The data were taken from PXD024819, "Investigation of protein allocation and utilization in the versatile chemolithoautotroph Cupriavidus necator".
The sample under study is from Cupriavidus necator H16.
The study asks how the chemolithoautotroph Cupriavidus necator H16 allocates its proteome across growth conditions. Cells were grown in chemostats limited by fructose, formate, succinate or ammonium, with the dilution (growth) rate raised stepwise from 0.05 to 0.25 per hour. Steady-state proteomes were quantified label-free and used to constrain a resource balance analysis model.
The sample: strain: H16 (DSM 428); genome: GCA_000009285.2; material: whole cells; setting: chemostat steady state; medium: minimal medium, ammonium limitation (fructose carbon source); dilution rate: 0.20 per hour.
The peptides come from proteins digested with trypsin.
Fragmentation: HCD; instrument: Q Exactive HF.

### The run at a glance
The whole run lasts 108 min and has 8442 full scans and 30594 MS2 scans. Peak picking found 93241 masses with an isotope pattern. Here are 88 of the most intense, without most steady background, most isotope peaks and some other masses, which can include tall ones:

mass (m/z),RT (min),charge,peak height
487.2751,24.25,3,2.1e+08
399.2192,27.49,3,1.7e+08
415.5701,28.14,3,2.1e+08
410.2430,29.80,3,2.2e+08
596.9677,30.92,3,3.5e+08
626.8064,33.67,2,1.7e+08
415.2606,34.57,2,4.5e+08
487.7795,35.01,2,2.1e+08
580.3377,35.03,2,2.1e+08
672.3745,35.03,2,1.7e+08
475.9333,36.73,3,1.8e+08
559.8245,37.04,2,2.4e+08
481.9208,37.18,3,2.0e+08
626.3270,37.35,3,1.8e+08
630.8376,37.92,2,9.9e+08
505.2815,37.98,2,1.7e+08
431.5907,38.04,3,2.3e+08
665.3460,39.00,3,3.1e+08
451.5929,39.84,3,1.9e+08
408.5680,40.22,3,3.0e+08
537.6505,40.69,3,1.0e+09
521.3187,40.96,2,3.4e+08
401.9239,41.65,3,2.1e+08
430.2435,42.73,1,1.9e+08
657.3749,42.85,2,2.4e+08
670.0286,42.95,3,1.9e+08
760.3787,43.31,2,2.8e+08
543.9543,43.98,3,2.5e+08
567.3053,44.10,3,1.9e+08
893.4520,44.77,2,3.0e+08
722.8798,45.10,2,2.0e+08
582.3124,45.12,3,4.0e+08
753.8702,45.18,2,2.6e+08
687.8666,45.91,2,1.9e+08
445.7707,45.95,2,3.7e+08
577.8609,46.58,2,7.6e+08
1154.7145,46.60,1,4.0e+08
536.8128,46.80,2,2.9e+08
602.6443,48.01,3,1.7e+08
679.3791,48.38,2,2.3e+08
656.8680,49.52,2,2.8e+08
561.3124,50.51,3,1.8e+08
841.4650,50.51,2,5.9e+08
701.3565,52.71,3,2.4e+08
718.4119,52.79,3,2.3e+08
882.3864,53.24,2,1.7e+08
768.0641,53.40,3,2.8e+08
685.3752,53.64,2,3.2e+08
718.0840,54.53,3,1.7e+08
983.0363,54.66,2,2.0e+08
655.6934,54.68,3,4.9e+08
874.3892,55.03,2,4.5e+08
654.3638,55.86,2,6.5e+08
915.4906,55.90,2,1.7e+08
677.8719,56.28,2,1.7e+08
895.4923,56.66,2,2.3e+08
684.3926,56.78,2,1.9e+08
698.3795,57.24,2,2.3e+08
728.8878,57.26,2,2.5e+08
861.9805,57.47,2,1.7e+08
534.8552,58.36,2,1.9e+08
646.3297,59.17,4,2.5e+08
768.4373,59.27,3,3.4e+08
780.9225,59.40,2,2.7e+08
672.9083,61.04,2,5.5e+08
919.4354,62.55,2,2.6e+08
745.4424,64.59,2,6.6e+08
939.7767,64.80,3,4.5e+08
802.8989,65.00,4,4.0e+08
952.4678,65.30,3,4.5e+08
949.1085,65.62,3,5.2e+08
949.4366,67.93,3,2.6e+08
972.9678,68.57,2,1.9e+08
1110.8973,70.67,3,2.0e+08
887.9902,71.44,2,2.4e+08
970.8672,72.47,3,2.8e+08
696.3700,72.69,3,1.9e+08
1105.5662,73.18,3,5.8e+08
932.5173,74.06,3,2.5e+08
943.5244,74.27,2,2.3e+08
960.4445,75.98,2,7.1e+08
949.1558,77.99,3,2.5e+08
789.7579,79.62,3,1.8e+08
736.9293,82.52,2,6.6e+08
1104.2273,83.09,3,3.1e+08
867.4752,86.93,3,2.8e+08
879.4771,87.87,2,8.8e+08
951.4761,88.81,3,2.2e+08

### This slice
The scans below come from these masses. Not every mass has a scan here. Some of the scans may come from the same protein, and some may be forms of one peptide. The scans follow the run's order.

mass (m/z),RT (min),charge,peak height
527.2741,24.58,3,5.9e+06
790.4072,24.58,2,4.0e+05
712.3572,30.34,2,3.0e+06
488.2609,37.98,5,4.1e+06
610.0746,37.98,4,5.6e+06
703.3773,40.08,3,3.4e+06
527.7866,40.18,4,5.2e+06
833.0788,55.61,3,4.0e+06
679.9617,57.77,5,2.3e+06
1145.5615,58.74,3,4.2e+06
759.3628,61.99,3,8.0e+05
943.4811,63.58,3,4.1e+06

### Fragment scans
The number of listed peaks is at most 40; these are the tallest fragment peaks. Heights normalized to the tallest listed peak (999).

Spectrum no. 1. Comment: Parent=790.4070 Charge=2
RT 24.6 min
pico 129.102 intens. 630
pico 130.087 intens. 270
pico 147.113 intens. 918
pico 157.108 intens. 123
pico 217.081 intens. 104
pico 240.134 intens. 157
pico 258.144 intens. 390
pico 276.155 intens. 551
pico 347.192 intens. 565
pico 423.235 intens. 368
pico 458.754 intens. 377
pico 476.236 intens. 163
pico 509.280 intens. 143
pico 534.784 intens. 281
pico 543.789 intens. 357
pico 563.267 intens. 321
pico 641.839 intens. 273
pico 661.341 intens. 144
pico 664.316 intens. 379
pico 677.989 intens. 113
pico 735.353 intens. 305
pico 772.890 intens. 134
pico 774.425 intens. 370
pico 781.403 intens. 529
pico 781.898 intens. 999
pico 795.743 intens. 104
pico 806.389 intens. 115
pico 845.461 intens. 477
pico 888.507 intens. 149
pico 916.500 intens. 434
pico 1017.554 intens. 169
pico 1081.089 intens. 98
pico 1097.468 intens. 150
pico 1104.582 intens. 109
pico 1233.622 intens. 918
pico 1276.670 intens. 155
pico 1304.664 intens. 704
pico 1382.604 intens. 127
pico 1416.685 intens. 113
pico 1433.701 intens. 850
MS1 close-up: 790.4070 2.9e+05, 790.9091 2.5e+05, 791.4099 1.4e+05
Shortlist:
#1 RYGAVNIAATSEAEK (0.99)
Assigned peaks: prec-NH3(2+) 781.898 | y1 147.113 | b12 1233.622 | b14 1433.701 | b13 1304.664 | y1-H2O 129.102 | y3 347.192 | y2 276.155 | prec-H2O(2+) 781.403 | b8 845.461 | b9 916.500 | y2-H2O 258.144 | y6 664.316 | b9(2+) 458.754 | b7 774.425 | b8(2+) 423.235 | b11-H2O(2+) 543.789 | y5 563.267 | y7 735.353 | y1-NH3 130.087 | b10 1017.554 | y4 476.236 | a13 1276.670 | a9 888.507 | b6 661.341 | b10(2+) 509.280 | y8 806.389 | b14-NH3 1416.685 | b11 1104.582 | int(SE) 217.081

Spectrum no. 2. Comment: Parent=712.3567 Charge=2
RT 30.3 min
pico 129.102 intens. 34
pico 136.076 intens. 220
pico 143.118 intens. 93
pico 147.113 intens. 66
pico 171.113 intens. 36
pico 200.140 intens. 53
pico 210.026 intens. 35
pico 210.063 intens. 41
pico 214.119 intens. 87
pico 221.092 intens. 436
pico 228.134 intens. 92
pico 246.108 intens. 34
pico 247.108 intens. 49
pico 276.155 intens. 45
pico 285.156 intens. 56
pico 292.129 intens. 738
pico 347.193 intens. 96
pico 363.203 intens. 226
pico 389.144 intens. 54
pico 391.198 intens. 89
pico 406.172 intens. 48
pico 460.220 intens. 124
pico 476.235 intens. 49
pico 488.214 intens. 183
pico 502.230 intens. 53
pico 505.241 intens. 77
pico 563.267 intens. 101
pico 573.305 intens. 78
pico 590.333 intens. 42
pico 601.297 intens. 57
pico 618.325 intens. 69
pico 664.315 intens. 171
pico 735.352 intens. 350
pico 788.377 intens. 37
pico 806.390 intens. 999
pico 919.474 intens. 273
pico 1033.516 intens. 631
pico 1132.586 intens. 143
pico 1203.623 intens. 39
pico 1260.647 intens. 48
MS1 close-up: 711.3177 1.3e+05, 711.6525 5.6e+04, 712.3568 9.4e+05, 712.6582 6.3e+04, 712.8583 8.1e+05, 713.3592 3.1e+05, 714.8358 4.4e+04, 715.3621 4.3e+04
Compared with scan 1, this peptide measures about 156.10 Da lighter. The peaks in common include scan 1's y1, y2, y3, y4, y5, y6, y7 and y8. Moved by the same mass: scan 1's b6 to 505.241 (b5 here), b7 to 618.325 (b6 here).
Shortlist:
#1 YGAVNIAATSEAEK (0.99)
Assigned peaks: y8 806.390 | b3 292.129 | y10 1033.516 | b2 221.092 | y7 735.352 | y9 919.474 | a4 363.203 | immonium Y 136.076 | b5-NH3 488.214 | y6 664.315 | y11 1132.586 | y5 563.267 | y3 347.193 | int(AV-CO) 143.118 | int(NI) 228.134 | b4 391.198 | int(VN) 214.119 | b5 505.241 | b6 618.325 | y1 147.113 | b6-NH3 601.297 | int(AVN) 285.156 | int(NI-CO) 200.140 | y4 476.235 | y13 1260.647 | y2 276.155 | a6 590.333 | y12 1203.623 | y8-H2O 788.377 | int(AV) 171.113 | y1-H2O 129.102

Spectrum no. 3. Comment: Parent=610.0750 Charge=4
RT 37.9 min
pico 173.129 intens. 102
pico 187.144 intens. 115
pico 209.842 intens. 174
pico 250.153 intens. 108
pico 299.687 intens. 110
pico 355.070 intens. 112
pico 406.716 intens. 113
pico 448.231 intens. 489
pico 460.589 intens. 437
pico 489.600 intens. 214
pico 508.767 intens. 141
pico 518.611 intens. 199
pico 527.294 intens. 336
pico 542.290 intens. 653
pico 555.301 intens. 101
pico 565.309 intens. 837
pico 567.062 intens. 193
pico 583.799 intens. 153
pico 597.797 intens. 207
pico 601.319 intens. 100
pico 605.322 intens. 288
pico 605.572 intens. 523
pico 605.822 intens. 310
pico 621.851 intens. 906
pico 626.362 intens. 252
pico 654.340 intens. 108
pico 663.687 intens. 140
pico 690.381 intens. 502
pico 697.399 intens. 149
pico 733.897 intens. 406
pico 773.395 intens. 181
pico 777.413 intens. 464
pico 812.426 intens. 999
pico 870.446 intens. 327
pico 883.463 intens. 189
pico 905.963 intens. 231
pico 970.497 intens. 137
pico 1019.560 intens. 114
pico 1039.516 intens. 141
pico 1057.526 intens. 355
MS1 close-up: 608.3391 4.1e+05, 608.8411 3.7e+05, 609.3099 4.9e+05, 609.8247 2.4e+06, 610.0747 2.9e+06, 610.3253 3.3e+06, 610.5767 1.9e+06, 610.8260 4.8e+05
Shortlist:
#1 GDRVVVADASSHILSRPIDWSR via the M+1 peak (0.99)
Assigned peaks: b8 812.426 | y10(2+) 621.851 | y9(2+) 565.309 | y14(3+) 542.290 | prec-NH3(4+) 605.572 | y11(2+) 690.381 | y3 448.231 | y13(2+) 777.413 | y11(3+) 460.589 | y12(2+) 733.897 | b11 1057.526 | b5 527.294 | y15(2+) 870.446 | prec-NH3(4+) 13C 605.822 | prec-H2O(4+) 605.322 | b6 626.362 | y16(2+) 905.963 | y12(3+) 489.600 | b12(2+) 597.797 | y13(3+) 518.611 | b9 883.463 | y6 773.395 | b7 697.399 | y8(2+) 508.767 | b11-H2O 1039.516 | b19(3+) 663.687 | b10 970.497 | b8(2+) 406.716 | b13(2+) 654.340 | b16(3+) 555.301

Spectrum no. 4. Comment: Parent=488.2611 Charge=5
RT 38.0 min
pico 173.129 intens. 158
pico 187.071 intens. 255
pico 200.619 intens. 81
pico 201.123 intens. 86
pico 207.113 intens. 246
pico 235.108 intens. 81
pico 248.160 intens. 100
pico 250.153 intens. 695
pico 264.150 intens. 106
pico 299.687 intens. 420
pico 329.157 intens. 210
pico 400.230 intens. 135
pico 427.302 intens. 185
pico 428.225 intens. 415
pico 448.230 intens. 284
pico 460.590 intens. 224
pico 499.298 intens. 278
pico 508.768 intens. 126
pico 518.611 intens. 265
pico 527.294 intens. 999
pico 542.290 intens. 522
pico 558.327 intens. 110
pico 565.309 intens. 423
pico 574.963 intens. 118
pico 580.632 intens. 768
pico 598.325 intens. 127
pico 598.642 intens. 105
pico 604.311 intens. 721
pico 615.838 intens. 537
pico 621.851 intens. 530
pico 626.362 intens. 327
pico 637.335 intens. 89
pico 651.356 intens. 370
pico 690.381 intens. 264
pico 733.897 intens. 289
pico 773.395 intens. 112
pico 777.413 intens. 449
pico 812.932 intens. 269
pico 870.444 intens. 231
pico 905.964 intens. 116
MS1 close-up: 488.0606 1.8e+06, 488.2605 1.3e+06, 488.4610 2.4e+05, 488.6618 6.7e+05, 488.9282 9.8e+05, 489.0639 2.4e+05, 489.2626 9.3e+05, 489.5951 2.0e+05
Shortlist:
#1 GDRVVVADASSHILSRPIDWSR via the M+1 peak (0.99)
Assigned peaks: b5 527.294 | y15(3+) 580.632 | y16(3+) 604.311 | y10(2+) 621.851 | y14(3+) 542.290 | y13(2+) 777.413 | y9(2+) 565.309 | b4 428.225 | b6 626.362 | y12(2+) 733.897 | y3 448.230 | a5 499.298 | y14(2+) 812.932 | y13(3+) 518.611 | y11(2+) 690.381 | int(AD) 187.071 | y15(2+) 870.444 | y11(3+) 460.590 | b3 329.157 | int(LS-CO) 173.129 | a4 400.230 | y8(2+) 508.768 | y16(2+) 905.964 | y6 773.395 | b5(2+) 264.150 | y17(3+) 637.335 | int(LS) 201.123

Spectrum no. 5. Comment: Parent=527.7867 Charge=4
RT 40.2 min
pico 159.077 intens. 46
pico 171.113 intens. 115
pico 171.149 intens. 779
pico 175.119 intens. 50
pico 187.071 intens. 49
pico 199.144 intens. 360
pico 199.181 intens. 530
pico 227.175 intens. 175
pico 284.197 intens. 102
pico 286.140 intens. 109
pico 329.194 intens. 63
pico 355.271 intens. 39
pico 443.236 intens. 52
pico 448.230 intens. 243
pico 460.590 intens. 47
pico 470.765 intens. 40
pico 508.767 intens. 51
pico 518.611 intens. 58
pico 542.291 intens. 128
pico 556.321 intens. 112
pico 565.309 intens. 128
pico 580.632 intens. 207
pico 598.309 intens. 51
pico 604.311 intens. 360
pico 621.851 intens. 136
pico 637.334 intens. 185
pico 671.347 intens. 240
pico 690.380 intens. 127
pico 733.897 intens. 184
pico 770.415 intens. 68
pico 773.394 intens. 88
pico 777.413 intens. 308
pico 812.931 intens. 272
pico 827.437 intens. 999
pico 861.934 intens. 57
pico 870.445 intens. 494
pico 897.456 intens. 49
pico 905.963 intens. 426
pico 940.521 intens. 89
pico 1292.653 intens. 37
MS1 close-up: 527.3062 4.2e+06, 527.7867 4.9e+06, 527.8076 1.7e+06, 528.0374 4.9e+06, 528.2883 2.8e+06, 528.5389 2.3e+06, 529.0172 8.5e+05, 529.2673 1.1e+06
Shortlist:
#1 VVVADASSHILSRPIDWSR (0.99)
Assigned peaks: a2 171.149 | y15(2+) 870.445 | y16(2+) 905.963 | y16(3+) 604.311 | b2 199.144 | y13(2+) 777.413 | y14(2+) 812.931 | y3 448.230 | y15(3+) 580.632 | y17(3+) 637.334 | y12(2+) 733.897 | y10(2+) 621.851 | y14(3+) 542.291 | y9(2+) 565.309 | y11(2+) 690.380 | int(VA) 171.113 | int(VAD) 286.140 | y6 773.394 | y13(3+) 518.611 | y15-NH3(2+) 861.934 | y8(2+) 508.767 | y1 175.119 | int(AD) 187.071 | y16-NH3(2+) 897.456 | y11(3+) 460.590 | int(AS) 159.077
Likely co-fragmented peptide: IIGVDLNPGR/2 at m/z 527.31, with b2 227.175 | b3 284.197 | y3 329.194 | y4 443.236 | y5 556.321 | y6 671.347 | y7 770.415 | y8 827.437 | y9 940.521

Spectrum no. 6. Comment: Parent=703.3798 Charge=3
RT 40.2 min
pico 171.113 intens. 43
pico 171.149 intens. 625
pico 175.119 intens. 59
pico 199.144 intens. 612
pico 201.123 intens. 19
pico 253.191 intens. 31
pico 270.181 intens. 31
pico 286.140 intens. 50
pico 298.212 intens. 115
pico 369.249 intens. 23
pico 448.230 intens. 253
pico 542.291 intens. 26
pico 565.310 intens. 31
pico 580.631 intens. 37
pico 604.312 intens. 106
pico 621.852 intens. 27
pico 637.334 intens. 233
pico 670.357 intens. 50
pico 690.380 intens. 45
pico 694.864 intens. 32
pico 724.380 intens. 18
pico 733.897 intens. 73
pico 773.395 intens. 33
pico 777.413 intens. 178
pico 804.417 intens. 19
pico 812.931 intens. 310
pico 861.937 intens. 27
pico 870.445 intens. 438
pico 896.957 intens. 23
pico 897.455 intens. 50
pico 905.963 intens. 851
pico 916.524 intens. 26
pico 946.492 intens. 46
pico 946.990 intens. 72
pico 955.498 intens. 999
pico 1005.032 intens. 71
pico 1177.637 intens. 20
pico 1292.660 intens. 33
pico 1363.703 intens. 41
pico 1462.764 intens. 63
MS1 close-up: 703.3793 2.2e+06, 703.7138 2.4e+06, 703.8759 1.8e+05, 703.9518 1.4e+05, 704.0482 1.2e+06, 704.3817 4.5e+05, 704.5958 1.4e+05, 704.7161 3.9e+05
Same neutral mass as scan 5, at another charge and at about the same time. The peaks in common include scan 5's y11(2+), y12(2+), y13(2+), y14(2+), y15(2+), y16(2+), y16(3+) and y17(3+).
Shortlist:
#1 VVVADASSHILSRPIDWSR (0.99)
Assigned peaks: y17(2+) 955.498 | y16(2+) 905.963 | a2 171.149 | b2 199.144 | y15(2+) 870.445 | y14(2+) 812.931 | y3 448.230 | y17(3+) 637.334 | y13(2+) 777.413 | b3 298.212 | y16(3+) 604.312 | y12(2+) 733.897 | y17-NH3(2+) 946.990 | y18(2+) 1005.032 | y1 175.119 | int(VAD) 286.140 | y16-NH3(2+) 897.455 | y18(3+) 670.357 | y17-H2O(2+) 946.492 | y11(2+) 690.380 | int(VA) 171.113 | y6 773.395 | int(VVA) 270.181 | y9(2+) 565.310 | y15-NH3(2+) 861.937 | y10(2+) 621.852 | b4 369.249 | y16-H2O(2+) 896.957 | int(LS) 201.123 | y14-NH3(2+) 804.417

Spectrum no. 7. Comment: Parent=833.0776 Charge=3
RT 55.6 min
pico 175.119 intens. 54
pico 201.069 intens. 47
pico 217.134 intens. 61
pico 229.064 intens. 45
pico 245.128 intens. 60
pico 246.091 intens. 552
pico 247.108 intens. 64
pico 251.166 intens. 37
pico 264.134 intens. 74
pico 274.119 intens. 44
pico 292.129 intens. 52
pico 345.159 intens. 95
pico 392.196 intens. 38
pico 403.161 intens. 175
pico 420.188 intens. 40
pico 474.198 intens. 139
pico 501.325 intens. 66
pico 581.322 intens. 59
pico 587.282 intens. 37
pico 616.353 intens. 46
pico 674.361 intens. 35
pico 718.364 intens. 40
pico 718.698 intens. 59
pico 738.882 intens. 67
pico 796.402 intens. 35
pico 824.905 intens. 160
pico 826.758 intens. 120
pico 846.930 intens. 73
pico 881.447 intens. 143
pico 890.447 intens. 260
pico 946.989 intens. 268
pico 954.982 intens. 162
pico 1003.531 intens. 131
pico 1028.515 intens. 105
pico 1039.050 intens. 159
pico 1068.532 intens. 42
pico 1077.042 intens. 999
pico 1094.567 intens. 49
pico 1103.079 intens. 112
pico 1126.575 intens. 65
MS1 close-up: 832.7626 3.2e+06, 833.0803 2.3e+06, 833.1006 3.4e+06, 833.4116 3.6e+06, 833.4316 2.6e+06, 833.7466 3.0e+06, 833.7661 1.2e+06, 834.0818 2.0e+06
Shortlist:
#1 MNVPFFLGDESRNEVFLQQAR (0.99)
Assigned peaks: y18(2+) 1077.042 | b2 246.091 | y16(2+) 954.982 | y14(2+) 824.905 | y15(2+) 881.447 | y17(2+) 1028.515 | b3 345.159 | y12(2+) 738.882 | y19(2+) 1126.575 | int(PF-CO) 217.134 | int(PF) 245.128 | y18(3+) 13C 718.698 | y1 175.119 | b2-NH3 229.064 | y18-NH3(2+) 1068.532 | y18(3+) 718.364 | int(PFF) 392.196 | y11(2+) 674.361 | y13(2+) 796.402

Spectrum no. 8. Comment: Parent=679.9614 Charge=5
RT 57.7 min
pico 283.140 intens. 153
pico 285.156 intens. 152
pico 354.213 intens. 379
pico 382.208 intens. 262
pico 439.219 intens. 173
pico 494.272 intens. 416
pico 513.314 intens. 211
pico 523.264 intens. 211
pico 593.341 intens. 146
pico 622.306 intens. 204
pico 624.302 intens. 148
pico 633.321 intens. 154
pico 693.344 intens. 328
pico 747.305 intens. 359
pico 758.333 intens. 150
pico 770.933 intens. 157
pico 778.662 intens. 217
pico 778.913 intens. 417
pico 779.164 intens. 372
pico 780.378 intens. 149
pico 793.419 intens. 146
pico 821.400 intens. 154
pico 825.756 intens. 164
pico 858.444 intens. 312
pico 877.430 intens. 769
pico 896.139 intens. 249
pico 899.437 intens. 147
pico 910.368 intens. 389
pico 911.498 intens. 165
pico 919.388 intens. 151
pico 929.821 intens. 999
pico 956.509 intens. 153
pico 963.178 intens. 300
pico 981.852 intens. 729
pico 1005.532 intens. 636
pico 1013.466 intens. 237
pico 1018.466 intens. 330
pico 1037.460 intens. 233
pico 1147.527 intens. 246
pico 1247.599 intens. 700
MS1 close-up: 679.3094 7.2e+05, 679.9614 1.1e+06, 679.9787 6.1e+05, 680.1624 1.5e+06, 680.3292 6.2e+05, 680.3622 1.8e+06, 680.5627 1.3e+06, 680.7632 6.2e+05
Shortlist:
#1 NIGPAGVTIVIVRDDLIGHAHPLC(cam)PSAFNWR (0.60)
#2 NIGPAGVTIVIVRDDLLGHAHPLC(cam)PSAFNWR (0.30)
Assigned peaks, assuming the first: y24(3+) 929.821 | y7 877.430 | y26(3+) 981.852 | y10 1247.599 | y27(3+) 1005.532 | a4 354.213 | y5 693.344 | y22(3+) 858.444 | b4 382.208 | y23(3+) 896.139 | y8 1037.460 | y4 622.306 | y7(2+) 439.219 | int(GPAG) 283.140 | b3 285.156 | y6 780.378 | y10(2+) 624.302

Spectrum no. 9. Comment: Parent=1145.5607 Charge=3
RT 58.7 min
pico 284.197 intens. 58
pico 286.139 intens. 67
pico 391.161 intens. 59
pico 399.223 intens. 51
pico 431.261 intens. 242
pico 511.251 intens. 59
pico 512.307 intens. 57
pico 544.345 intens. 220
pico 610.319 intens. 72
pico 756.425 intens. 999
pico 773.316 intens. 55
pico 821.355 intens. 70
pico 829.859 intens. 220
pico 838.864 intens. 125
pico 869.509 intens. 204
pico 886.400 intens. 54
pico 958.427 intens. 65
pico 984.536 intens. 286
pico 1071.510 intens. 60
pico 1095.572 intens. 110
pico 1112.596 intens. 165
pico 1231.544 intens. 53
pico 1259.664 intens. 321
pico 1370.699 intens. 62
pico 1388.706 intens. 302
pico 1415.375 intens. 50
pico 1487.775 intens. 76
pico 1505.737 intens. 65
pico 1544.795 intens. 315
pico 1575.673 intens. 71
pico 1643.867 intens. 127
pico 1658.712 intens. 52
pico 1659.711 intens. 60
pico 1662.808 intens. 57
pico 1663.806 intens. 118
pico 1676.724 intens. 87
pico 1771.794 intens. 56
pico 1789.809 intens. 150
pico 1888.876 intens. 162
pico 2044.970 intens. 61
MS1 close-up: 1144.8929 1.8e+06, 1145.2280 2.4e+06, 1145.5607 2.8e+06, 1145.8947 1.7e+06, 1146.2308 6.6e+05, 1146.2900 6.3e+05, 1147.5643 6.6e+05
Shortlist:
#1 LSDDAGYVHLC(cam)TNETIVGVEFQDIPDIGQVK via the M+2 peak (0.99)
Assigned peaks: y7 756.425 | y11 1259.664 | y14 1544.795 | y12 1388.706 | y9 984.536 | y4 431.261 | b15-H2O(2+) 829.859 | y5 544.345 | y8 869.509 | y10 1112.596 | b17 1888.876 | b16 1789.809 | y15 1643.867 | b15(2+) 838.864 | y10-NH3 1095.572 | b15 1676.724 | y13 1487.775 | int(PDIGQV) 610.319 | b14 1575.673 | int(GVE) 286.139 | b9 958.427 | y12-H2O 1370.699 | b19 2044.970 | b15-NH3 1659.711 | b10 1071.510 | int(FQD) 391.161 | int(PDIGQ) 511.251 | b16-H2O 1771.794 | b16-H2O(2+) 886.400 | b11 1231.544 | b15-H2O 1658.712

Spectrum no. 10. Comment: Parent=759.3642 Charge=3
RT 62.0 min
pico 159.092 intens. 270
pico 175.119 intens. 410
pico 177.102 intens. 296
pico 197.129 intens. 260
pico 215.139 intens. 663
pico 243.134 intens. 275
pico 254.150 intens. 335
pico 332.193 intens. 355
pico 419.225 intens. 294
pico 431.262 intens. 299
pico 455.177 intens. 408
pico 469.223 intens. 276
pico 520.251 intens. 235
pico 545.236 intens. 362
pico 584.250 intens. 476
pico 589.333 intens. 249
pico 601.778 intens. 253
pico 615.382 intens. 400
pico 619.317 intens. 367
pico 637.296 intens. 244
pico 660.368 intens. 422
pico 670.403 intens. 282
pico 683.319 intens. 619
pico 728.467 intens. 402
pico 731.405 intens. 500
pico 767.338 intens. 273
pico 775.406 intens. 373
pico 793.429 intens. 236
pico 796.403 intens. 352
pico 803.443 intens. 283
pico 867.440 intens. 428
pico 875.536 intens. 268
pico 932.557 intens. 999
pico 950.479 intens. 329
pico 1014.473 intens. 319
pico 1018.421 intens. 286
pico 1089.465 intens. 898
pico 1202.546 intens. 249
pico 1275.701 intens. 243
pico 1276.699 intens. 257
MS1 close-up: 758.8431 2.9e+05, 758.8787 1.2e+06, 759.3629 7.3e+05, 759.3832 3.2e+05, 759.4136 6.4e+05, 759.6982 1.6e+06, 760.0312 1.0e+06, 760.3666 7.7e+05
Shortlist:
#1 ASIYNAMPLEGVM(diox)ALVDFM(ox)R (0.40)
Assigned peaks: y5 683.319 | y4 584.250 | y7 867.440 | y1 175.119 | y5-CH4SO 619.317 | y6 796.403 | b3-H2O 254.150 | y7-CH4SO 803.443 | y3 469.223 | y4-CH4SO 520.251

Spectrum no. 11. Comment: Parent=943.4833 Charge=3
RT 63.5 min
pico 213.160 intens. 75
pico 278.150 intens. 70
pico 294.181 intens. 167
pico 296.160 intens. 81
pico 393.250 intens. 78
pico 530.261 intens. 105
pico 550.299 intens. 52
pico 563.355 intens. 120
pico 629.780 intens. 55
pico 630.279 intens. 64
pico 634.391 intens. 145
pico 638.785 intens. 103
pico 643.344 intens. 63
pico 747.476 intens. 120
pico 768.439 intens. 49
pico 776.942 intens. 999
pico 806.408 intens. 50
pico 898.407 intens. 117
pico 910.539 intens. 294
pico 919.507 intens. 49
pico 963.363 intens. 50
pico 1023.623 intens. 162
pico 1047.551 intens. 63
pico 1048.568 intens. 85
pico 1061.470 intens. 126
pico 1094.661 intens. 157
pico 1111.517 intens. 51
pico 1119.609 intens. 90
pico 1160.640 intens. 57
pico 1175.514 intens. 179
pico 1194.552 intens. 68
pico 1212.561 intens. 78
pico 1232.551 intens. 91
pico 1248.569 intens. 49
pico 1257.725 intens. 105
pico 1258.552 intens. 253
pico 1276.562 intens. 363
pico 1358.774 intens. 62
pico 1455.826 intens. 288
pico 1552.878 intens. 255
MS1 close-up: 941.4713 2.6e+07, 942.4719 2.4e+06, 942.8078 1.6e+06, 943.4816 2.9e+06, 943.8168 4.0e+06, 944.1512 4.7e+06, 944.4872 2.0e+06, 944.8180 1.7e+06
Shortlist:
#1 LVAEHNSM(ox)YNTPPTYAIYIAGLVFK (0.99)
Assigned peaks: y14(2+) 776.942 | b11 1276.562 | y8 910.539 | y13 1455.826 | y14 1552.878 | b11-H2O 1258.552 | b10 1175.514 | y2 294.181 | y9 1023.623 | y10 1094.661 | y6 634.391 | b9 1061.470 | y5 563.355 | y7 747.476 | b8 898.407 | y11 1257.725 | int(PPTYA) 530.261 | b11(2+) 638.785 | int(TPP) 296.160 | b11-CH4SO 1212.561 | y3 393.250 | b2 213.160 | int(TPP-H2O) 278.150 | b11-H2O(2+) 13C 630.279 | int(PPTYAI) 643.344 | y12 1358.774 | b11-H2O(2+) 629.780 | b5 550.299 | b10-CH4SO 1111.517 | a11 1248.569

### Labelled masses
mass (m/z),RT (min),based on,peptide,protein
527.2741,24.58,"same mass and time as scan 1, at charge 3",RYGAVNIAATSEAEK,serC
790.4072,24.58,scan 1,RYGAVNIAATSEAEK,serC
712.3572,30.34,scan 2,YGAVNIAATSEAEK,serC
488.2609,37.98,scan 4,GDRVVVADASSHILSRPIDWSR via the M+1 peak,serC
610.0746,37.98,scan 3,GDRVVVADASSHILSRPIDWSR via the M+1 peak,serC
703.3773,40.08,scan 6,VVVADASSHILSRPIDWSR,serC
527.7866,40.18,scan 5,VVVADASSHILSRPIDWSR,serC
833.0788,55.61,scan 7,MNVPFFLGDESRNEVFLQQAR,serC
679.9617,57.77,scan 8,NIGPAGVTIVIVRDDLIGHAHPLC(cam)PSAFNWR (I or L uncertain),serC
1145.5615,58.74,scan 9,LSDDAGYVHLC(cam)TNETIVGVEFQDIPDIGQVK via the M+2 peak,serC
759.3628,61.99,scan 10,ASIYNAMPLEGVM(diox)ALVDFM(ox)R (only a guess),"serC, if the peptide is right"
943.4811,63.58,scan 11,LVAEHNSM(ox)YNTPPTYAIYIAGLVFK,serC

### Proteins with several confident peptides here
- Scans 1, 2, 3, 4, 5, 6, 7, 8, 9 and 11: 8 peptides of Phosphoserine aminotransferase (serC, Q0KDI3). These scans cover residues 146-160, 172-224, 235-290 and 334-354 of its 398 residues. Scan 10 may belong here too.